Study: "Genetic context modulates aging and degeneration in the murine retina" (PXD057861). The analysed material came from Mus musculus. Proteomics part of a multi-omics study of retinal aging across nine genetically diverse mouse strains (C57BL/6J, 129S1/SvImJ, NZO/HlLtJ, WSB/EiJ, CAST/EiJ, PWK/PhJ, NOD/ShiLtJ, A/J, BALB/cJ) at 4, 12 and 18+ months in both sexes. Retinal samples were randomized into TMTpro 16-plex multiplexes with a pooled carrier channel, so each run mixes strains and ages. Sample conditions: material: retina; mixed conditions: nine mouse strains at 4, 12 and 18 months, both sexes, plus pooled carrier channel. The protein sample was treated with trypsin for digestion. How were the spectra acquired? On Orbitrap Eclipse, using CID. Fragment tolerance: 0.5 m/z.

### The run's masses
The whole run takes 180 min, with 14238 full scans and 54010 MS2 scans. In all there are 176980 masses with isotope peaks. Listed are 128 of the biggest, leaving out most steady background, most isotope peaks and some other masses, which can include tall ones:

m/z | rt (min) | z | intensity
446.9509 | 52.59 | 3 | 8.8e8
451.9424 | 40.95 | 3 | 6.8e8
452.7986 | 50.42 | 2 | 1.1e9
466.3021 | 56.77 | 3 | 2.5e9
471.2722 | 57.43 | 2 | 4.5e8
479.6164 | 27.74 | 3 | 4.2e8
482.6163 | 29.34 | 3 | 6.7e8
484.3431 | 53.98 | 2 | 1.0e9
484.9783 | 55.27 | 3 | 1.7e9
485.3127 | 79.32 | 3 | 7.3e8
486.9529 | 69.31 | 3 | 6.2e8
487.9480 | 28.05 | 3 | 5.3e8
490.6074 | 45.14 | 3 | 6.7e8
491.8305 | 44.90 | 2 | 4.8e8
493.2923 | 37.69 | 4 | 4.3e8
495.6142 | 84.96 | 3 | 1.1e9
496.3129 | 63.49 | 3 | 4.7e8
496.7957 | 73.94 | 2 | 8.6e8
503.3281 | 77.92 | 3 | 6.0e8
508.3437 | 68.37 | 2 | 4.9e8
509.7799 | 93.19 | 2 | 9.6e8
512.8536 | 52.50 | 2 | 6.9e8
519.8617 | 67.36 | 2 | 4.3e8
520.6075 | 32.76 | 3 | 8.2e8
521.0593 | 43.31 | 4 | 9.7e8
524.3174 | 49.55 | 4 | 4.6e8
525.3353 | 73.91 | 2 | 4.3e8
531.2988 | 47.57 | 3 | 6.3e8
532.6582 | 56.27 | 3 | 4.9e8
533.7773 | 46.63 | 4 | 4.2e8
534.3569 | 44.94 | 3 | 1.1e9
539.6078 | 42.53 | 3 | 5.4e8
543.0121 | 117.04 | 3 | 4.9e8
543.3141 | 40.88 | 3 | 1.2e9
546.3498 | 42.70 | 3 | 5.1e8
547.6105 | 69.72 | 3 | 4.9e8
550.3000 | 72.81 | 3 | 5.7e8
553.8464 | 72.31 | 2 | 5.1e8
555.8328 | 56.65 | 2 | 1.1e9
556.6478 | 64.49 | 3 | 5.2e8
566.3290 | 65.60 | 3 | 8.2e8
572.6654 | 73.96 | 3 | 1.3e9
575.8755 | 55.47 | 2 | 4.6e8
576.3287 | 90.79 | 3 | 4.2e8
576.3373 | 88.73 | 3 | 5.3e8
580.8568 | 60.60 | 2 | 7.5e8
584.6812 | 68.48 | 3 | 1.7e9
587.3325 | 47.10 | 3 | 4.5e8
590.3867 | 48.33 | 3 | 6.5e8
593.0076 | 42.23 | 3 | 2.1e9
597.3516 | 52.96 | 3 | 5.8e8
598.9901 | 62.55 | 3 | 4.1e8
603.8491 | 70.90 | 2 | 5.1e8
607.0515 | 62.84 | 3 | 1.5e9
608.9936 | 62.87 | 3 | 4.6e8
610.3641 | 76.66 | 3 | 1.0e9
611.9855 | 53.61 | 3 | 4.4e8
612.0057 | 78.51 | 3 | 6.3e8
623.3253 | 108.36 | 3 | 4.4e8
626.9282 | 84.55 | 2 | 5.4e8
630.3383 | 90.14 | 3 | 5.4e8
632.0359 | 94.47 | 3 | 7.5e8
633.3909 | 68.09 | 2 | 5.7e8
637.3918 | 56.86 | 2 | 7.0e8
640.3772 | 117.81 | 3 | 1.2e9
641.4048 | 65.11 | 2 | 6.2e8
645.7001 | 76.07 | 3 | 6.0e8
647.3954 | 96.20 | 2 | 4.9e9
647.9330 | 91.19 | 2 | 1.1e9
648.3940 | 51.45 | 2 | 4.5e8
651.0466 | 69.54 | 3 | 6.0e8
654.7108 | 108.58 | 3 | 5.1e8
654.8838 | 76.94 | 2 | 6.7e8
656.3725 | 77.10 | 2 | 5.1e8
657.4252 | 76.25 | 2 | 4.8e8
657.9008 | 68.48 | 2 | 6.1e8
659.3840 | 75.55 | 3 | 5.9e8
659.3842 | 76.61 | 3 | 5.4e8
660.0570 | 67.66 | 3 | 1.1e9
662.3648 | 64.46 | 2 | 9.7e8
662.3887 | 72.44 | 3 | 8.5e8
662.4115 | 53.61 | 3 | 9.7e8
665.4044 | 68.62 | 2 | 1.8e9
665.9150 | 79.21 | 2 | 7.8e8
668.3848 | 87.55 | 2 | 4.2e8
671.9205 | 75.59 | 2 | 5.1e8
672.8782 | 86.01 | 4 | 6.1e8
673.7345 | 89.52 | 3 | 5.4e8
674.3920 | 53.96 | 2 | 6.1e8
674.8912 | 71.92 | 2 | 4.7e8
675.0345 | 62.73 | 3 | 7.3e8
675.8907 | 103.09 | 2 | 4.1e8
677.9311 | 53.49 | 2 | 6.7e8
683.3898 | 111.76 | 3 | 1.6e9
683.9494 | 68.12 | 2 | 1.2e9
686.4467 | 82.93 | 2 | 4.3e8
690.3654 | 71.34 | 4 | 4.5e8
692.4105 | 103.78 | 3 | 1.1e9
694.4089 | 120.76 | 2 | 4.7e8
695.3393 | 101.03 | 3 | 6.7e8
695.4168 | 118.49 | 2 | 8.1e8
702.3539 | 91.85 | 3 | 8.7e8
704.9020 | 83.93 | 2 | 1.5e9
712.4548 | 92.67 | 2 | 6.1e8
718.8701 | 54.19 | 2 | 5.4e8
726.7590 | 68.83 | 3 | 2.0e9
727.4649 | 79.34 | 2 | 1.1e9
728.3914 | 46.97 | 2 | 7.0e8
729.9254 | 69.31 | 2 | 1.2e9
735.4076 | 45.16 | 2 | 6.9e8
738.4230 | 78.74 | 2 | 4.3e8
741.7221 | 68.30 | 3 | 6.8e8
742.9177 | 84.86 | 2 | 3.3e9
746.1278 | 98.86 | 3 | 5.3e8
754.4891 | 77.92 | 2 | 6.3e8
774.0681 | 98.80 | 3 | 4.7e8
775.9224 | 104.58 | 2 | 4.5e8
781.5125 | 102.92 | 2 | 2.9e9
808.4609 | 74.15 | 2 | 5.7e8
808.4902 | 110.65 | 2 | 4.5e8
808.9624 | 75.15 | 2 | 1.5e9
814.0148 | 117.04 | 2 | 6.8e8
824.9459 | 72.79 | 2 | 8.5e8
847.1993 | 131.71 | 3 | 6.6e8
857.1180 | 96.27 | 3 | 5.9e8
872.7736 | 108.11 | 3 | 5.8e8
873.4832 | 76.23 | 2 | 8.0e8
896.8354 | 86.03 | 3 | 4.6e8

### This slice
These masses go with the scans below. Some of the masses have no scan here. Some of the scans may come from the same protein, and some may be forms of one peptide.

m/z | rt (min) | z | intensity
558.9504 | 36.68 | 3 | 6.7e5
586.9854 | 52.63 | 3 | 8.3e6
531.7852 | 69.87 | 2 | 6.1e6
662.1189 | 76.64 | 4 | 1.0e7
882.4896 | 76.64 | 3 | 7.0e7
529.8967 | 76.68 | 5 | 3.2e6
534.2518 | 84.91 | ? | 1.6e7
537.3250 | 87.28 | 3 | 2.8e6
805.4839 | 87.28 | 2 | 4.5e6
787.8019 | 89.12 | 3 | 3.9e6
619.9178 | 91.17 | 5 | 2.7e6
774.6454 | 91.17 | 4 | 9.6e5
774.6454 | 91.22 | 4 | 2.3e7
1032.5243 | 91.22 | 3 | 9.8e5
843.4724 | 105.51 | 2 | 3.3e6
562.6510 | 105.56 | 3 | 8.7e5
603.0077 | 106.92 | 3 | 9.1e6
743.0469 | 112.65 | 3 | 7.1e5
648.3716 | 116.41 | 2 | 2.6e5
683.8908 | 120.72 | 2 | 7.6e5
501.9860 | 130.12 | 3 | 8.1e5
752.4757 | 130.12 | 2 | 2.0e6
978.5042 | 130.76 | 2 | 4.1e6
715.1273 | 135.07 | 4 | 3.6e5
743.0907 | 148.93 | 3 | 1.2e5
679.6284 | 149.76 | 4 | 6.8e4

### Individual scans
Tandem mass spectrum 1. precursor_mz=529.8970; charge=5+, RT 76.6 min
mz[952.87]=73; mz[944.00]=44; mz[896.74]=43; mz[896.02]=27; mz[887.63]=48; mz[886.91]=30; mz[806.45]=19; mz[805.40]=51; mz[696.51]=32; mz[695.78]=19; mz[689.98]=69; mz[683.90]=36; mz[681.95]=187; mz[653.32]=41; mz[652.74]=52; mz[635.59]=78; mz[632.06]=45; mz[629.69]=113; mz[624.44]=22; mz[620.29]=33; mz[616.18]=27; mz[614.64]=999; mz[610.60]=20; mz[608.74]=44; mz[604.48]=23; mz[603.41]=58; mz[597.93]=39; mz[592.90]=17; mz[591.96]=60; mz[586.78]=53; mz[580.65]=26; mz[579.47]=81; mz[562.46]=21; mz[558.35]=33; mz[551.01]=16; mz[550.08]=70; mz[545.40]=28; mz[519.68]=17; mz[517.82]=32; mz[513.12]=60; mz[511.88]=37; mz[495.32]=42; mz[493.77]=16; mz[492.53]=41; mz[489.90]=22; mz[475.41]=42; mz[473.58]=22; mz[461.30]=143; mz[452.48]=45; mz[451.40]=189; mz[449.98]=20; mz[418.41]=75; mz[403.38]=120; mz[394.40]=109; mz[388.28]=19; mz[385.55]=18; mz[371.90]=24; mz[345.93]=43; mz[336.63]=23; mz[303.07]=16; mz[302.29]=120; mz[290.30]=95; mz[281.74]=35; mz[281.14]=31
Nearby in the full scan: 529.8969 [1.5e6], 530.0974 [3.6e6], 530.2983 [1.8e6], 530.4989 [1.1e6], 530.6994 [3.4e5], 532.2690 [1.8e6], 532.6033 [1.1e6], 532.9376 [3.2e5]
Best match: (tmtpro)-LGQSDPAPLQHQVDIYQK(tmtpro)
Posterior probability: 99%
Alternatives: none found
Protein: Transketolase (Tkt, P40142)
Identified fragments: 451.40 = y1; 579.47 = y2; 290.30 = y2(2+); 614.64 = y13(3+); 681.95 = y15(3+); 418.41 = b1; 475.41 = b2; 603.41 = b3; 302.29 = b3(2+); 805.40 = b5; 403.38 = b5(2+); 896.02 = b14(2+); 452.48 = y1 13C; 580.65 = y2 13C; 604.48 = b3 13C; 806.45 = b5 13C

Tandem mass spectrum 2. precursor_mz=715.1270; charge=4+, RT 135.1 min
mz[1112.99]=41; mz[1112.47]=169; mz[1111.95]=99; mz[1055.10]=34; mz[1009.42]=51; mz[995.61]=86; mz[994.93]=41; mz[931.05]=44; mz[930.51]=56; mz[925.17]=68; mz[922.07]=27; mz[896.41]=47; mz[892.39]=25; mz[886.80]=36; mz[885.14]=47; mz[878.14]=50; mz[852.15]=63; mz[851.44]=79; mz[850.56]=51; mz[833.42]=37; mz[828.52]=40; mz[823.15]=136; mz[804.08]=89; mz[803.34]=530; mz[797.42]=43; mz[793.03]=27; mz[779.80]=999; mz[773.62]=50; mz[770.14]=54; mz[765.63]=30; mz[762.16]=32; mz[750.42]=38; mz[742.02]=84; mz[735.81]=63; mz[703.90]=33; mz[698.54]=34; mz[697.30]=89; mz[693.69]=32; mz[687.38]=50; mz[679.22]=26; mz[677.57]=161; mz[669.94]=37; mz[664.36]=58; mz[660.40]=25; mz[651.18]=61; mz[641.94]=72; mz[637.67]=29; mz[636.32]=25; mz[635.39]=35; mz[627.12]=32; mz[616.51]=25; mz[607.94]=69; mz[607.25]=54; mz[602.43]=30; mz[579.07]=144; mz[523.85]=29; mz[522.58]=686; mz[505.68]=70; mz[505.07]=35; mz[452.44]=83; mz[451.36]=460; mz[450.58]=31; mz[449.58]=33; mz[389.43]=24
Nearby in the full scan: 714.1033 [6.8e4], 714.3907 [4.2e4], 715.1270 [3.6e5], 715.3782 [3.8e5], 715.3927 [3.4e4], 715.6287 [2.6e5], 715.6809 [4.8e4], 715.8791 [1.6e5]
Best match: (tmtpro)-QVGC(cam)FLFGC(cam)AISQSFTDIAK(tmtpro)
Posterior probability: 99%
Alternatives: none found
Protein: Phospholipid phosphatase 3 (Plpp3, Q99JY8)
Identified fragments: 451.36 = y1; 522.58 = y2; 635.39 = y3; 750.42 = y4; 925.17 = y14(2+); 896.41 = b5; 579.07 = b7(2+); 779.80 = b11(2+); 1112.47 = b17(2+); 823.15 = y12(2+) or b12(2+); 452.44 = y1 13C

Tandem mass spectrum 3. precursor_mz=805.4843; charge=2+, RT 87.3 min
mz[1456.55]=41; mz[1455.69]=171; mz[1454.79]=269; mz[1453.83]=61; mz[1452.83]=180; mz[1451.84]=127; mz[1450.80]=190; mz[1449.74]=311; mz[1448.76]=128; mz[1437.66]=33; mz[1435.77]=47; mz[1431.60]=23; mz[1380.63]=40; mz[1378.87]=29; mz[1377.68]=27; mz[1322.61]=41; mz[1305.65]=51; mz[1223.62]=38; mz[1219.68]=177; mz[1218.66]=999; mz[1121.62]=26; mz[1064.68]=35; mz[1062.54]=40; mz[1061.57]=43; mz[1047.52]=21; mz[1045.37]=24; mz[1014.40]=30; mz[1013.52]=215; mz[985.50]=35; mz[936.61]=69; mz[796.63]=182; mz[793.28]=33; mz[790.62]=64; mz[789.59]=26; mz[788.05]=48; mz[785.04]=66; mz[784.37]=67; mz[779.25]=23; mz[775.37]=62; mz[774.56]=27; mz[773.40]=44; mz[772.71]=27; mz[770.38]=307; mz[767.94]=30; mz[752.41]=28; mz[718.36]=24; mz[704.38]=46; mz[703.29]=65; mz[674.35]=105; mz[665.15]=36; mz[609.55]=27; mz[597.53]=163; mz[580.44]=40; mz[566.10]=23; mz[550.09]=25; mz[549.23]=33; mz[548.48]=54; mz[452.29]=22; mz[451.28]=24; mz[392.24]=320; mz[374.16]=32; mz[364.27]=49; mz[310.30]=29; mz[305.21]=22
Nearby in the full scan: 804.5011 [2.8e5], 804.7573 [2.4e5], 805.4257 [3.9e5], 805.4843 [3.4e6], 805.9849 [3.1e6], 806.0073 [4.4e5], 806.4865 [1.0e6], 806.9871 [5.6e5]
Best match: (tmtpro)-SPGQEPIPIVLR
Posterior probability: 99%
Alternatives: none found
Protein: a variant or close relative of Rho GTPase-activating protein 1 (Arhgap1, Q5FWK3)
Identified fragments: 597.53 = y5; 936.61 = y8; 1064.68 = y9; 1121.62 = y10; 1218.66 = y11; 392.24 = b1; 674.35 = b4; 1013.52 = b7; 1223.62 = b9; 1322.61 = b10; 1435.77 = b11; 580.44 = y5-17; 1047.52 = y9-17; 1305.65 = b10-17; 364.27 = a1; 775.37 = a5; 985.50 = a7; 796.63 = precursor-18(2+); 1014.40 = b7 13C; 1219.68 = y11 13C

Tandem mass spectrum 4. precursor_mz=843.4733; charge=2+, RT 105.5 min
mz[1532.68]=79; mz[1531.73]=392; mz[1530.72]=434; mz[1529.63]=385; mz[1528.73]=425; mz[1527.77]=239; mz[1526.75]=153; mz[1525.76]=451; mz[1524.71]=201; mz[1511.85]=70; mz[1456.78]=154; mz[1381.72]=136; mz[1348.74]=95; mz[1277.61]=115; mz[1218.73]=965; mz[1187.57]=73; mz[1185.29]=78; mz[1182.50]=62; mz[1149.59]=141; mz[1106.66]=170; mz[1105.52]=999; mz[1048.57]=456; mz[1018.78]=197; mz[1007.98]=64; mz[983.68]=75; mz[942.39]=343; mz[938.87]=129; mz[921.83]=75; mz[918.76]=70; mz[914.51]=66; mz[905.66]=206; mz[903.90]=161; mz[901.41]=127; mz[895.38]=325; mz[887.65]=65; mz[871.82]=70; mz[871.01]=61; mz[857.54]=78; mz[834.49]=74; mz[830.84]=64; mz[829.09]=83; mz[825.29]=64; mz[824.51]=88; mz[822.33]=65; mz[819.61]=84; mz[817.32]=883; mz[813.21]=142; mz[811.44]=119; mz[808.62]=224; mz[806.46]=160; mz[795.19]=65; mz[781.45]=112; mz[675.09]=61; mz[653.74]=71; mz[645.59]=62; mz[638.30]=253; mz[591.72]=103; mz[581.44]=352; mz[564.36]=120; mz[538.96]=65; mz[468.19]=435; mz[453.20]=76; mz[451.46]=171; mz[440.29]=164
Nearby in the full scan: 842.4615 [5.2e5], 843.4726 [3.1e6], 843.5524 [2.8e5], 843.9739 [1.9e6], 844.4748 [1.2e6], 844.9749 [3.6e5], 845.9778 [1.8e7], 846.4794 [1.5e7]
Best match: (tmtpro)-YLGPAVLMQAYR
Posterior probability: 99%
Alternatives: none found
Protein: Succinate dehydrogenase [ubiquinone] iron-sulfur subunit, mitochondrial (Sdhb, Q9CQA3)
Identified fragments: 781.45 = y6; 1048.57 = y9; 1105.52 = y10; 1218.73 = y11; 468.19 = b1; 581.44 = b2; 638.30 = b3; 806.46 = b5; 905.66 = b6; 1018.78 = b7; 1149.59 = b8; 1277.61 = b9; 1348.74 = b10; 1511.85 = b11; 887.65 = b6-18; 440.29 = a1; 834.49 = precursor-18(2+); 1106.66 = y10 13C

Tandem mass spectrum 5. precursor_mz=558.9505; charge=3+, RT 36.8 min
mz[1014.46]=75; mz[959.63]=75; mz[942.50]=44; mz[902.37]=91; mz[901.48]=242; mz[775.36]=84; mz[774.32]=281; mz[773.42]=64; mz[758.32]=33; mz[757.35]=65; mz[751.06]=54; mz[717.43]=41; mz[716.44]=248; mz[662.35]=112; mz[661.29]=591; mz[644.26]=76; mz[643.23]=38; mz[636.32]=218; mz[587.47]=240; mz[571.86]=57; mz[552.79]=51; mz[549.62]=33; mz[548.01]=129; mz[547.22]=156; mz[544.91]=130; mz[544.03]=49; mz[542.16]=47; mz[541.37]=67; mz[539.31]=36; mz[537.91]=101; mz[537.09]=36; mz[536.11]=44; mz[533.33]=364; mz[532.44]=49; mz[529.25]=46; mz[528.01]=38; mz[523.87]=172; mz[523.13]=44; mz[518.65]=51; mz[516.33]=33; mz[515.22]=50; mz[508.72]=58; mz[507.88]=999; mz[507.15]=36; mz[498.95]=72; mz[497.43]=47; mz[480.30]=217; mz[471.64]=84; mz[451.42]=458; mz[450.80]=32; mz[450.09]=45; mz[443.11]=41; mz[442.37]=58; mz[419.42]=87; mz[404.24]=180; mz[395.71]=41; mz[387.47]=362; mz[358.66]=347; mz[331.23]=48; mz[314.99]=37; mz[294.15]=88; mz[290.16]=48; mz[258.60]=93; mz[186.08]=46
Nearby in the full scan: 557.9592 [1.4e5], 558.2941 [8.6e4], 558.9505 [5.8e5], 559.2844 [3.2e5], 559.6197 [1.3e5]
Best match: (tmtpro)-GGPAEGQLQENDR
Posterior probability: 99%
Alternatives: none found
Protein: Tight junction protein 1 (Tjp1, P39447)
Identified fragments: 290.16 = y2; 404.24 = y3; 533.33 = y4; 661.29 = y5; 331.23 = y5(2+); 774.32 = y6; 959.63 = y8; 480.30 = y8(2+); 544.91 = y9(2+); 419.42 = b2; 587.47 = b4; 716.44 = b5; 358.66 = b5(2+); 773.42 = b6; 387.47 = b6(2+); 901.48 = b7; 451.42 = b7(2+); 507.88 = b8(2+); 636.32 = b10(2+); 751.06 = b12(2+); 515.22 = y4-18; 644.26 = y5-17; 757.35 = y6-17; 942.50 = y8-17; 662.35 = y5 13C; 717.43 = b5 13C; 758.32 = y6-17 13C; 775.36 = y6 13C; 902.37 = b7 13C

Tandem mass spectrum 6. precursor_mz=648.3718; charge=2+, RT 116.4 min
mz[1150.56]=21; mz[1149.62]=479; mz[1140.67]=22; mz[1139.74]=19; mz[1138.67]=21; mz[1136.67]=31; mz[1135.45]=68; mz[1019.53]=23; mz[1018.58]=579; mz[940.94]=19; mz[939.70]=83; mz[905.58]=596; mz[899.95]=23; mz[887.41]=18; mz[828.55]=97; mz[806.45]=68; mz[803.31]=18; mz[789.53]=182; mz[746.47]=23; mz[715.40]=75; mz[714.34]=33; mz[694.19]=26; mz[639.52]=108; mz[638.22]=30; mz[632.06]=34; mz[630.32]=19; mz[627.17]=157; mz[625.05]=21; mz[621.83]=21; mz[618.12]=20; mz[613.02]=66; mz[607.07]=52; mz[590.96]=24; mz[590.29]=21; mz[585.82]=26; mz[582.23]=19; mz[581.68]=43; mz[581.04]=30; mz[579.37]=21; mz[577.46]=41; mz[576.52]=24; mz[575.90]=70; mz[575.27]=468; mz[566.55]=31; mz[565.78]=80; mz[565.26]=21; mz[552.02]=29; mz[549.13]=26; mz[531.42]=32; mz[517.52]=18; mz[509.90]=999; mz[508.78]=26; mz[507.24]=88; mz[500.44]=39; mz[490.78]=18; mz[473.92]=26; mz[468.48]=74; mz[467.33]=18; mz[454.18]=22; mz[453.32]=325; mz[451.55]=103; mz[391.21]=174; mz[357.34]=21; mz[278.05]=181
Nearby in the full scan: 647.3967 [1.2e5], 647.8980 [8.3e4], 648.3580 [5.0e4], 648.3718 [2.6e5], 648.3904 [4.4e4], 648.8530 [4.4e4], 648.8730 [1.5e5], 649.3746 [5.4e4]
Compared with scan 4, this peptide measures about 390.20 Da lighter. Recurring here: scan 4's b1, b5, b6, b7 and b8. Moved by the same mass: that scan's y6 to 391.21 (y3 here), y10 to 715.40 (y7 here), y11 to 828.55 (y8 here).
Best match: (tmtpro)-YLGPAVLMQ
Posterior probability: 99%
Alternatives: none found
Protein: Succinate dehydrogenase [ubiquinone] iron-sulfur subunit, mitochondrial (Sdhb, Q9CQA3)
Identified fragments: 278.05 = y2; 391.21 = y3; 715.40 = y7; 828.55 = y8; 468.48 = b1; 806.45 = b5; 905.58 = b6; 1018.58 = b7; 1149.62 = b8; 639.52 = precursor-18(2+); 1019.53 = b7 13C; 1150.56 = b8 13C

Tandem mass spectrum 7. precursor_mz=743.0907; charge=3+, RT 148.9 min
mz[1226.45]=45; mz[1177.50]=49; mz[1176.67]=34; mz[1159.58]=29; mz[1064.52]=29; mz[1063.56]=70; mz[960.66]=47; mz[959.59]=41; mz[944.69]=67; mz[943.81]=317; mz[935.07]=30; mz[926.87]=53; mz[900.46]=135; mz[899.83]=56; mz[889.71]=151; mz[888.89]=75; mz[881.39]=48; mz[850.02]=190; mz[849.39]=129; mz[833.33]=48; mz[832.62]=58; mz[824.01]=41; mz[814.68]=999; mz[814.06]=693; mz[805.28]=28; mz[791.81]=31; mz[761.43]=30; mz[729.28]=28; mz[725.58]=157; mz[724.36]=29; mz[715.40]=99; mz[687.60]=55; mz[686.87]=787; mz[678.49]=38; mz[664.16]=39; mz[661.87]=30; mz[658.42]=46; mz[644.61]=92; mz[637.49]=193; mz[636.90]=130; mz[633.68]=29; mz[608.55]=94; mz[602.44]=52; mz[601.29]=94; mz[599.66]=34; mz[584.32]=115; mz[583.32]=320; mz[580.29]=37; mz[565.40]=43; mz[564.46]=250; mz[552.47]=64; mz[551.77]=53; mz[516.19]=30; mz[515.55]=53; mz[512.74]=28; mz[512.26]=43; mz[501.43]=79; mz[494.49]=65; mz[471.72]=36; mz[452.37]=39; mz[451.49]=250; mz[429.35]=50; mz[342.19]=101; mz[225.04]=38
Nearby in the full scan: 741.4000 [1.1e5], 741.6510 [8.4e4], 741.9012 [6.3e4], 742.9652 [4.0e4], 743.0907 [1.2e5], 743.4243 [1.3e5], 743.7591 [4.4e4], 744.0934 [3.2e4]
Best match: (ac)-SLVSTAPYTYTPLNLLK(tmtpro)
Posterior probability: 99%
Alternatives: none found
Protein: Protection of telomeres protein 1 (Pot1, Q91WC1)
Identified fragments: 451.49 = y1; 564.46 = y2; 633.68 = y8(2+); 814.06 = y11(2+); 849.39 = y12(2+); 900.46 = y13(2+); 943.81 = y14(2+); 342.19 = b3; 429.35 = b4; 601.29 = b6; 832.62 = b15(2+); 512.26 = b5-18; 583.32 = b6-18; 452.37 = y1 13C; 565.40 = y2 13C; 584.32 = b6-18 13C

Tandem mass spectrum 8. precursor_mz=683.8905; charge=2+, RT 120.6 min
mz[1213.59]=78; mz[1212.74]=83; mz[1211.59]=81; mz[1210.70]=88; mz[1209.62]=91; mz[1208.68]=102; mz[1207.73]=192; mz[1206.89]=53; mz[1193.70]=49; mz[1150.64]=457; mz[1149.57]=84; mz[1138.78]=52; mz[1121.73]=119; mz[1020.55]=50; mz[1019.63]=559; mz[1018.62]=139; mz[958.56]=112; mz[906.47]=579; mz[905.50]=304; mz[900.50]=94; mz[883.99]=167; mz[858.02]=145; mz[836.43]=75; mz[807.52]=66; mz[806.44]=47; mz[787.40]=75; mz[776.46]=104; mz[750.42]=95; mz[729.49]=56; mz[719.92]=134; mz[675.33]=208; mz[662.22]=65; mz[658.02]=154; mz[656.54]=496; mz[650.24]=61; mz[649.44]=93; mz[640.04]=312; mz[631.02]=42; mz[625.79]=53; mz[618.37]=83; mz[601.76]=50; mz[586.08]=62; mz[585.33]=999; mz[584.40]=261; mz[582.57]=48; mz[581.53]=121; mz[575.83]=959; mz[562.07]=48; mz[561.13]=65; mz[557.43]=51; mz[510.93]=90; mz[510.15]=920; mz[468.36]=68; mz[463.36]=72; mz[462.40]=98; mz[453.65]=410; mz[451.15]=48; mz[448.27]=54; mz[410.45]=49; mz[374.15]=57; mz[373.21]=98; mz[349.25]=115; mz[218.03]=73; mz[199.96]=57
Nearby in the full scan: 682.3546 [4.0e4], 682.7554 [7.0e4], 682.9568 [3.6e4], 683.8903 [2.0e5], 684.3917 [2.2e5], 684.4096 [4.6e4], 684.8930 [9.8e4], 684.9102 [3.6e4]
Compared with scan 6, this peptide measures about 71.04 Da heavier. Recurring here: scan 6's b1, b5, b6, b7 and b8. Shifted by that mass: that scan's y2 to 349.25 (y3 here), y3 to 462.40 (y4 here).
Best match: (tmtpro)-YLGPAVLMQA
Posterior probability: 90%
Alternatives: none found
Protein: Succinate dehydrogenase [ubiquinone] iron-sulfur subunit, mitochondrial (Sdhb, Q9CQA3)
Identified fragments: 218.03 = y2; 349.25 = y3; 462.40 = y4; 729.49 = y7; 468.36 = b1; 581.53 = b2; 806.44 = b5; 905.50 = b6; 1018.62 = b7; 1149.57 = b8; 1121.73 = a8; 582.57 = b2 13C

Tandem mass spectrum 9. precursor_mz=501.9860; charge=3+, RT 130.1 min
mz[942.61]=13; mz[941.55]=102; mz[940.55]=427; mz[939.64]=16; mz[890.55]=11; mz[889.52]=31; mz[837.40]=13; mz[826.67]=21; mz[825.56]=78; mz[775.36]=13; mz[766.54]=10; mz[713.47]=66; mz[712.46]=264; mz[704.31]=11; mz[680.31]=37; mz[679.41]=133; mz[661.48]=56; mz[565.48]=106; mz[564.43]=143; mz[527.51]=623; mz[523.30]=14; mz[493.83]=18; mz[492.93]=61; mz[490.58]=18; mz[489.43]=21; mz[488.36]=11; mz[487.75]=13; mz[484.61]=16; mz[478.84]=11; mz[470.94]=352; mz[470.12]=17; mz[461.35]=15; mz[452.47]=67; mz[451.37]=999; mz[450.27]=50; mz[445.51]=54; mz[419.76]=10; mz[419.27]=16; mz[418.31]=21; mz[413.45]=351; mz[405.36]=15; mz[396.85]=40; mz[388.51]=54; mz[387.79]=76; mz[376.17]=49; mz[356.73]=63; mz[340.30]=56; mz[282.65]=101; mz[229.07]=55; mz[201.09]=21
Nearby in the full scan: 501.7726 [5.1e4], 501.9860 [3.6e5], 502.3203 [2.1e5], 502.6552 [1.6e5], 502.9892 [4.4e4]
Best match: (tmtpro)-LFFLDLK(tmtpro)
Posterior probability: 99%
Alternatives: none found
Protein: Long-chain fatty acid transport protein 1 (Slc27a1, Q60714)
Identified fragments: 451.37 = y1; 564.43 = y2; 282.65 = y2(2+); 679.41 = y3; 340.30 = y3(2+); 396.85 = y4(2+); 939.64 = y5; 418.31 = b1; 712.46 = b3; 825.56 = b4; 413.45 = b4(2+); 940.55 = b5; 470.94 = b5(2+); 527.51 = b6(2+); 661.48 = y3-18; 387.79 = y4-18(2+); 452.47 = y1 13C; 680.31 = y3 13C; 713.47 = b3 13C; 826.67 = b4 13C; 941.55 = b5 13C

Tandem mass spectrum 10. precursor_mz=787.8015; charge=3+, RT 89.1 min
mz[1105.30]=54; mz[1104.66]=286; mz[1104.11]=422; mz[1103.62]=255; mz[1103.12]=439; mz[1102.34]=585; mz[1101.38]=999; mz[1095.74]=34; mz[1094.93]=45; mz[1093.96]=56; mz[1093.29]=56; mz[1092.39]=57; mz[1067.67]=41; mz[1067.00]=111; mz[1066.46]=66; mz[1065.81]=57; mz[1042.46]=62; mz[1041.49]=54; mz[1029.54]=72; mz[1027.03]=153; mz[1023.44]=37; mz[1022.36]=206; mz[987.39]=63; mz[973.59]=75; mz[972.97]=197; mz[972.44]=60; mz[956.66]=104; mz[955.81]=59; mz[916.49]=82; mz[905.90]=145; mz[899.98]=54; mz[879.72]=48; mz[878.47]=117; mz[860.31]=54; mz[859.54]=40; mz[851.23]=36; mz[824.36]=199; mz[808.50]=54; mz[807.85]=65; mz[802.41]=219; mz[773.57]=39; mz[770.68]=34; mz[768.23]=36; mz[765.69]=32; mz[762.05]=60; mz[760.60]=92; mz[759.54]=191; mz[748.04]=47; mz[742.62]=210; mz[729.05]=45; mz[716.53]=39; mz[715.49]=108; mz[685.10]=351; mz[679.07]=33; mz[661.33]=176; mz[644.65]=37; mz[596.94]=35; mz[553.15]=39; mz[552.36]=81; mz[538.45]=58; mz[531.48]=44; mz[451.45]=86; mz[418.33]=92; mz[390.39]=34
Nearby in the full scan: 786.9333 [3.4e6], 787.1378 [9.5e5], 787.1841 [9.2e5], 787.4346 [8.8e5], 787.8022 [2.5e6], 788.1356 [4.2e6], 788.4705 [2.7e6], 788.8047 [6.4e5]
Best match: (tmtpro)-IIIDK(tmtpro)EYYYTK(tmtpro)
Posterior probability: 99%
Alternatives: none found
Protein: COP9 signalosome complex subunit 6 (Cops6, O88545)
Identified fragments: 451.45 = y1; 552.36 = y2; 715.49 = y3; 878.47 = y4; 802.41 = y7(2+); 859.54 = y8(2+); 916.49 = y9(2+); 972.97 = y10(2+); 418.33 = b1; 531.48 = b2; 759.54 = b4; 661.33 = b6(2+); 742.62 = b7(2+); 824.36 = b8(2+); 905.90 = b9(2+); 390.39 = a1; 716.53 = y3 13C; 760.60 = b4 13C

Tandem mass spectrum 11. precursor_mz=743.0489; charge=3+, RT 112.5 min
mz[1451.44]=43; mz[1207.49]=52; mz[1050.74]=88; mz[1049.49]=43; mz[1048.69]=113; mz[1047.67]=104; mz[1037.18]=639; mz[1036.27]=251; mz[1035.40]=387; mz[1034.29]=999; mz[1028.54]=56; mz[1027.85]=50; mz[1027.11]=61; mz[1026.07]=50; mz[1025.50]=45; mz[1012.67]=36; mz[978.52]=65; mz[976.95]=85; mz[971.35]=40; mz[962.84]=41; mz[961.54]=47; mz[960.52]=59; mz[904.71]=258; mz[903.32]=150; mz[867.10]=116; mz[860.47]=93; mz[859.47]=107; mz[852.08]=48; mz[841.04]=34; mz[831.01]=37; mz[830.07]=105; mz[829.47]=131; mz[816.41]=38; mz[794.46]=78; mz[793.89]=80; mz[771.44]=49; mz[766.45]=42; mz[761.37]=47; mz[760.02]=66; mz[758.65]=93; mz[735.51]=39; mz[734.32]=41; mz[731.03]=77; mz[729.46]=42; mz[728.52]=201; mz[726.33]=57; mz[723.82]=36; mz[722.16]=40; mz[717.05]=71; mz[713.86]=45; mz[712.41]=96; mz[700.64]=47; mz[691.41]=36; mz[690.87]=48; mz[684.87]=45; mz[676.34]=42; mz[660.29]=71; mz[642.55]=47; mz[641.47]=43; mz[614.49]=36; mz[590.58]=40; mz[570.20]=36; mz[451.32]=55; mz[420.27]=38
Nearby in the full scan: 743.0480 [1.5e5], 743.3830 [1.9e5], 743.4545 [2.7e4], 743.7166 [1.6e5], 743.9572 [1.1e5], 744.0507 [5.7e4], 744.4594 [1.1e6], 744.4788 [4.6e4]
Best match: (tmtpro)-DRTVPFC(cam)STFAAFFTR
Posterior probability: 99%
Alternatives: none found
Protein: Transketolase (Tkt, P40142)
Identified fragments: 570.20 = y4; 641.47 = y5; 712.41 = y6; 859.47 = y7; 960.52 = y8; 1047.67 = y9; 1207.49 = y10; 726.33 = y12(2+); 904.71 = y15(2+); 420.27 = b1; 684.87 = b9(2+); 758.65 = b10(2+); 793.89 = b11(2+); 829.47 = b12(2+); 903.32 = b13(2+); 976.95 = b14(2+); 1027.11 = b15(2+)

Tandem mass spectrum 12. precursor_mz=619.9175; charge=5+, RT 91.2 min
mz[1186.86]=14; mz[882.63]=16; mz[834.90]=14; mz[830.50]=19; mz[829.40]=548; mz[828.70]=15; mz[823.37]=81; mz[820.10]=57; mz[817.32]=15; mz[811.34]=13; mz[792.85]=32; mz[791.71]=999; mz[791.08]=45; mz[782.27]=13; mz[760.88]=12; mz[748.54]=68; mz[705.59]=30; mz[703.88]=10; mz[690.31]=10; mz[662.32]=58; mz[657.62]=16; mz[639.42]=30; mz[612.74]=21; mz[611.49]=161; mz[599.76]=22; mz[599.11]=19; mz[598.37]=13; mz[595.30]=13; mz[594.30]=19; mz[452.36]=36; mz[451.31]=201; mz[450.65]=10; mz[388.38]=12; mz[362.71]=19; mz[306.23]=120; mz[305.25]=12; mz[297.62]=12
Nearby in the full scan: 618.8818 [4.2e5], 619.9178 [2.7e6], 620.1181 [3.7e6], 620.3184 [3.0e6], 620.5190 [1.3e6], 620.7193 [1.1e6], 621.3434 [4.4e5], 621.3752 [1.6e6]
Best match: (tmtpro)-C(cam)EAFGWHTIIVDGHSVEELC(cam)K(tmtpro)
Posterior probability: 90%
Alternatives: none found
Protein: Transketolase (Tkt, P40142)
Identified fragments: 451.31 = y1; 611.49 = y2; 306.23 = y2(2+); 705.59 = b16(3+); 748.54 = b17(3+); 791.71 = b18(3+); 829.40 = b19(3+); 823.37 = b19-18(3+); 452.36 = y1 13C

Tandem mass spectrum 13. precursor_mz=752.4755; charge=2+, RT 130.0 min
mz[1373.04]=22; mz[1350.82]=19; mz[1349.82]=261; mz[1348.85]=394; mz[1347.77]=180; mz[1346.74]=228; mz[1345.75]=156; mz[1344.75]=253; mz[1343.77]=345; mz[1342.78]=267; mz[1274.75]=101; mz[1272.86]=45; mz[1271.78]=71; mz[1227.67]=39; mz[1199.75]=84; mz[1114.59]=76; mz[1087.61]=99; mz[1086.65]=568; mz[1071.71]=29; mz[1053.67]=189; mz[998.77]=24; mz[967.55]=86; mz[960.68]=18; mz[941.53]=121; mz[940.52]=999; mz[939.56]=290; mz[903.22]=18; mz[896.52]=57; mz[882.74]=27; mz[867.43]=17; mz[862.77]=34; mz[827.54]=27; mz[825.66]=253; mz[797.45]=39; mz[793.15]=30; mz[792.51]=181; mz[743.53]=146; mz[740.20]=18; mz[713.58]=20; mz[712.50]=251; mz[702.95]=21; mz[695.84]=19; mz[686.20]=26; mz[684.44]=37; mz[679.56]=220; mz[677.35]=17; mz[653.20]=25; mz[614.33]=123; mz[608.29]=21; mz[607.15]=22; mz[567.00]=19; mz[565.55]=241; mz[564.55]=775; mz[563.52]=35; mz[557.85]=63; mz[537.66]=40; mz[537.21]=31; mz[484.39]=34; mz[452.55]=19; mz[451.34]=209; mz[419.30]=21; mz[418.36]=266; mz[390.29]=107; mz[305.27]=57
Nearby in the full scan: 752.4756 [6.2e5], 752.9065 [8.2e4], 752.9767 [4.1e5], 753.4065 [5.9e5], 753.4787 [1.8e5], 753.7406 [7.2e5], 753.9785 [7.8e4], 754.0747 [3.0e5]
Same neutral mass as scan 9, at another charge and at about the same time. Shared peaks include scan 9's b1, b3, b4, b5, y1, y2, y3 and y5.
Best match: (tmtpro)-LFFLDLK(tmtpro)
Posterior probability: 99%
Alternatives: none found
Protein: Long-chain fatty acid transport protein 1 (Slc27a1, Q60714)
Identified fragments: 451.34 = y1; 564.55 = y2; 679.56 = y3; 792.51 = y4; 939.56 = y5; 1086.65 = y6; 418.36 = b1; 712.50 = b3; 825.66 = b4; 940.52 = b5; 1053.67 = b6; 390.29 = a1; 684.44 = a3; 743.53 = precursor-18(2+); 419.30 = b1 13C; 713.58 = b3 13C; 941.53 = b5 13C; 1087.61 = y6 13C

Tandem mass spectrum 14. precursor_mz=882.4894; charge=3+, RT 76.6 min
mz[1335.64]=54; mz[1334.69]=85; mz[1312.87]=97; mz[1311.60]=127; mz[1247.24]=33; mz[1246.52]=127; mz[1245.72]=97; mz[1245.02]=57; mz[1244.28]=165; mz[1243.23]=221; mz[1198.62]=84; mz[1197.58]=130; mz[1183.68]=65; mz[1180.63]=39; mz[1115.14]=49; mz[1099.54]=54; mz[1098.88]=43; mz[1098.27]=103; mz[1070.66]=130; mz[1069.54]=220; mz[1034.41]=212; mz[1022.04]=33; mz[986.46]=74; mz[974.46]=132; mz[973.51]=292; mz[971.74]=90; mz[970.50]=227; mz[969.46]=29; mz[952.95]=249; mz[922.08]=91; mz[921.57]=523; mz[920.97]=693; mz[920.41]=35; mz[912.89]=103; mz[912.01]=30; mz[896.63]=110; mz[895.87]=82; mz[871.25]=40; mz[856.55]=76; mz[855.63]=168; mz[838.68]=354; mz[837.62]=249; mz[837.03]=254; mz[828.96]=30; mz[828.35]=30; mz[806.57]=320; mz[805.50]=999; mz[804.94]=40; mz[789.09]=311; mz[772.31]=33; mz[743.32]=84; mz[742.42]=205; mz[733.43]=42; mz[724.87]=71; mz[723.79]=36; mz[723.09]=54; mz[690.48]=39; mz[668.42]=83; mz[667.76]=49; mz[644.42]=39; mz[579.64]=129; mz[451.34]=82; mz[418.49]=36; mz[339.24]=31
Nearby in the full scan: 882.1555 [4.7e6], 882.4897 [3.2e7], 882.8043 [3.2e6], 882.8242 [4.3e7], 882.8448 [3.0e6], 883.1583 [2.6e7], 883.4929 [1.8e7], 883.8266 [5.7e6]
The same neutral mass as scan 1, in a different charge state and at about the same time. Shared peaks include scan 1's b5, b14(2+) and y1.
Best match: (tmtpro)-LGQSDPAPLQHQVDIYQK(tmtpro)
Posterior probability: 99%
Alternatives: none found
Protein: Transketolase (Tkt, P40142)
Identified fragments: 451.34 = y1; 742.42 = y3; 855.63 = y4; 970.50 = y5; 1069.54 = y6; 1197.58 = y7; 1334.69 = y8; 667.76 = y8(2+); 837.03 = y11(2+); 920.97 = y13(2+); 1022.04 = y15(2+); 690.48 = b4; 805.50 = b5; 973.51 = b7; 1183.68 = b9; 1311.60 = b10; 724.87 = b11(2+); 789.09 = b12(2+); 838.68 = b13(2+); 895.87 = b14(2+); 952.95 = b15(2+); 1034.41 = b16(2+); 1098.27 = b17(2+); 1180.63 = y7-17; 912.01 = y13-18(2+); 969.46 = y14-18(2+); 743.32 = y3 13C; 806.57 = b5 13C; 856.55 = y4 13C; 974.46 = b7 13C; 1198.62 = y7 13C; 1335.64 = y8 13C

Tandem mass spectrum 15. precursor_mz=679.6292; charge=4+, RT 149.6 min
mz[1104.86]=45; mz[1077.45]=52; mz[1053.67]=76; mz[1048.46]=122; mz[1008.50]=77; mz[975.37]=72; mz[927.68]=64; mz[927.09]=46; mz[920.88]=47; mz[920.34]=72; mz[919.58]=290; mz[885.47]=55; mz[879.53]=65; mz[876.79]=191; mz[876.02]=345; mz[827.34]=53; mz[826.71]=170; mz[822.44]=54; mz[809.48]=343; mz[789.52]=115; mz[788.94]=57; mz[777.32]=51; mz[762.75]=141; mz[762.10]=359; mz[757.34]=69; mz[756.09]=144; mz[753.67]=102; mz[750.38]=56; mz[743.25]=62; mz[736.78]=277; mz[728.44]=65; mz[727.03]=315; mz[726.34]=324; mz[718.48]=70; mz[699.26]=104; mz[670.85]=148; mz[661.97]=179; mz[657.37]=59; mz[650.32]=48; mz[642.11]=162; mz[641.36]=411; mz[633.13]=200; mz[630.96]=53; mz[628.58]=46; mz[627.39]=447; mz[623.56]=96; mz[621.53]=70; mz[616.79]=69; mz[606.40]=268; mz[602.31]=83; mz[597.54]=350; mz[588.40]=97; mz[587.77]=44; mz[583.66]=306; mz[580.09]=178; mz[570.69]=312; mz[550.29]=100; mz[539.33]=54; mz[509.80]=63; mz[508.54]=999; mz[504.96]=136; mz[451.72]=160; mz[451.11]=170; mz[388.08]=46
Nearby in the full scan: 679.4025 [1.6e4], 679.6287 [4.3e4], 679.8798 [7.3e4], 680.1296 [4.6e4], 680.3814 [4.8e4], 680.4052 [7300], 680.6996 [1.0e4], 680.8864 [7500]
Best match: (tmtpro)-ALIYGGEMAAAVAEVSEQLGK(tmtpro)
Posterior probability: 99%
Alternatives: none found
Protein: Long-chain fatty acid transport protein 1 (Slc27a1, Q60714)
Identified fragments: 508.54 = y2; 621.53 = y3; 597.54 = y8(2+); 753.67 = y12(2+); 879.53 = b6; 570.69 = b8(2+); 641.36 = b10(2+); 726.34 = b12(2+); 762.10 = b13(2+); 826.71 = b14(2+); 876.02 = b15(2+); 1048.46 = b18(2+); 1104.86 = b19(2+)

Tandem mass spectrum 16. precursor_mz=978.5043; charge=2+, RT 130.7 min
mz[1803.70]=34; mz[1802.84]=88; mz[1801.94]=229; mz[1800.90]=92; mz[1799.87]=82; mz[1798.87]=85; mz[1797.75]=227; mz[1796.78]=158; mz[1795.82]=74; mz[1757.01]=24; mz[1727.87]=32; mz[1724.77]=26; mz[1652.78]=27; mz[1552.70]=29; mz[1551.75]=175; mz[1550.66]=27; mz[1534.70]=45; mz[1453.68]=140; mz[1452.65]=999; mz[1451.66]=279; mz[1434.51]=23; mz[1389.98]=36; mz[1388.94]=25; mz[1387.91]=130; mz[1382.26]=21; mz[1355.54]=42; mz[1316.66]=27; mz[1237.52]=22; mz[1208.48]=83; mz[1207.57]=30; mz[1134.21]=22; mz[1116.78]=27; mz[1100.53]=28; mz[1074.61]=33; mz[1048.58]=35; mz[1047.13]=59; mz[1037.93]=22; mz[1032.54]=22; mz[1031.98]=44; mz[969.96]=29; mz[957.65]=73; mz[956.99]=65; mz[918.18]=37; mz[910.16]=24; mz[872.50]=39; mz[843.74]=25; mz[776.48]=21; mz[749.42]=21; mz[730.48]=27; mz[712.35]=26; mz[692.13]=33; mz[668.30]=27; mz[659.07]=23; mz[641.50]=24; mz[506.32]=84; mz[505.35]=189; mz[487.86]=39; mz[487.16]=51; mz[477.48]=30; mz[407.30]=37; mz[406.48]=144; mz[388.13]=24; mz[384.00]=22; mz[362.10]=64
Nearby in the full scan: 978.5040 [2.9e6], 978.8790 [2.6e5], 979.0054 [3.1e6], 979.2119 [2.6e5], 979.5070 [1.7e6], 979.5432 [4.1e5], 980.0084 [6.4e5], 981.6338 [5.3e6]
Against scan 11, the neutral mass is about 271.13 Da lighter. Shared peaks include scan 11's y5, y6 and y10.
Best match: (tmtpro)-TVPFC(cam)STFAAFFTR
Posterior probability: 90%
Alternatives: none found
Protein: Transketolase (Tkt, P40142)
Identified fragments: 641.50 = y5; 712.35 = y6; 1207.57 = y10; 1451.66 = y12; 1550.66 = y13; 406.48 = b1; 505.35 = b2; 749.42 = b4; 477.48 = a2; 1652.78 = a12; 407.30 = b1 13C; 506.32 = b2 13C

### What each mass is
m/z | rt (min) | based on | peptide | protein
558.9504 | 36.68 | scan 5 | (tmtpro)-GGPAEGQLQENDR | Tjp1
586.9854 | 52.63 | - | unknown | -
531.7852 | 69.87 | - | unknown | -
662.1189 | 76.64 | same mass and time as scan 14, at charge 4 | (tmtpro)-LGQSDPAPLQHQVDIYQK(tmtpro) | Tkt
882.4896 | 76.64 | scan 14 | (tmtpro)-LGQSDPAPLQHQVDIYQK(tmtpro) | Tkt
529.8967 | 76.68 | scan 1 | (tmtpro)-LGQSDPAPLQHQVDIYQK(tmtpro) | Tkt
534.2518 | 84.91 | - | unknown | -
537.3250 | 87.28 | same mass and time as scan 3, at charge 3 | (tmtpro)-SPGQEPIPIVLR | a variant or close relative of Arhgap1
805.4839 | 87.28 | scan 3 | (tmtpro)-SPGQEPIPIVLR | a variant or close relative of Arhgap1
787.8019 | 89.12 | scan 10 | (tmtpro)-IIIDK(tmtpro)EYYYTK(tmtpro) | Cops6
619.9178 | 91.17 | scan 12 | (tmtpro)-C(cam)EAFGWHTIIVDGHSVEELC(cam)K(tmtpro) | Tkt
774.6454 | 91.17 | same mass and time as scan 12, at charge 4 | (tmtpro)-C(cam)EAFGWHTIIVDGHSVEELC(cam)K(tmtpro) | Tkt
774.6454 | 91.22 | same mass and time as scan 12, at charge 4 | (tmtpro)-C(cam)EAFGWHTIIVDGHSVEELC(cam)K(tmtpro) | Tkt
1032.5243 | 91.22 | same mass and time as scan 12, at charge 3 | (tmtpro)-C(cam)EAFGWHTIIVDGHSVEELC(cam)K(tmtpro) | Tkt
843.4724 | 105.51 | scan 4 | (tmtpro)-YLGPAVLMQAYR | Sdhb
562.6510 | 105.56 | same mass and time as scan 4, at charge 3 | (tmtpro)-YLGPAVLMQAYR | Sdhb
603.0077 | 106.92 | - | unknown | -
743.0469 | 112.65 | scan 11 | (tmtpro)-DRTVPFC(cam)STFAAFFTR | Tkt
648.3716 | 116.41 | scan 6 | (tmtpro)-YLGPAVLMQ | Sdhb
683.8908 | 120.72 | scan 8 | (tmtpro)-YLGPAVLMQA | Sdhb
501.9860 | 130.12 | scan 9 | (tmtpro)-LFFLDLK(tmtpro) | Slc27a1
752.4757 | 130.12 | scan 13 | (tmtpro)-LFFLDLK(tmtpro) | Slc27a1
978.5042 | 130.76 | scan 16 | (tmtpro)-TVPFC(cam)STFAAFFTR | Tkt
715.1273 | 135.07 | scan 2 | (tmtpro)-QVGC(cam)FLFGC(cam)AISQSFTDIAK(tmtpro) | Plpp3
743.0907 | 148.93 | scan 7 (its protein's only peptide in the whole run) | (ac)-SLVSTAPYTYTPLNLLK(tmtpro) | Pot1 (rests on one peptide)
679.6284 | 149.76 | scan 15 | (tmtpro)-ALIYGGEMAAAVAEVSEQLGK(tmtpro) | Slc27a1

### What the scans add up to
- Scans 1, 11, 12, 14 and 16: 4 peptides of Transketolase (Tkt, P40142). These scans cover residues 187-204, 206-226 and 380-395 of its 623 residues.
- Scans 4, 6 and 8: 3 peptides of Succinate dehydrogenase [ubiquinone] iron-sulfur subunit, mitochondrial (Sdhb, Q9CQA3). These scans cover residues 208-219 of its 282 residues.
- Scans 9, 13 and 15: 2 peptides of Long-chain fatty acid transport protein 1 (Slc27a1, Q60714). These scans cover residues 178-198 and 618-624 of its 646 residues.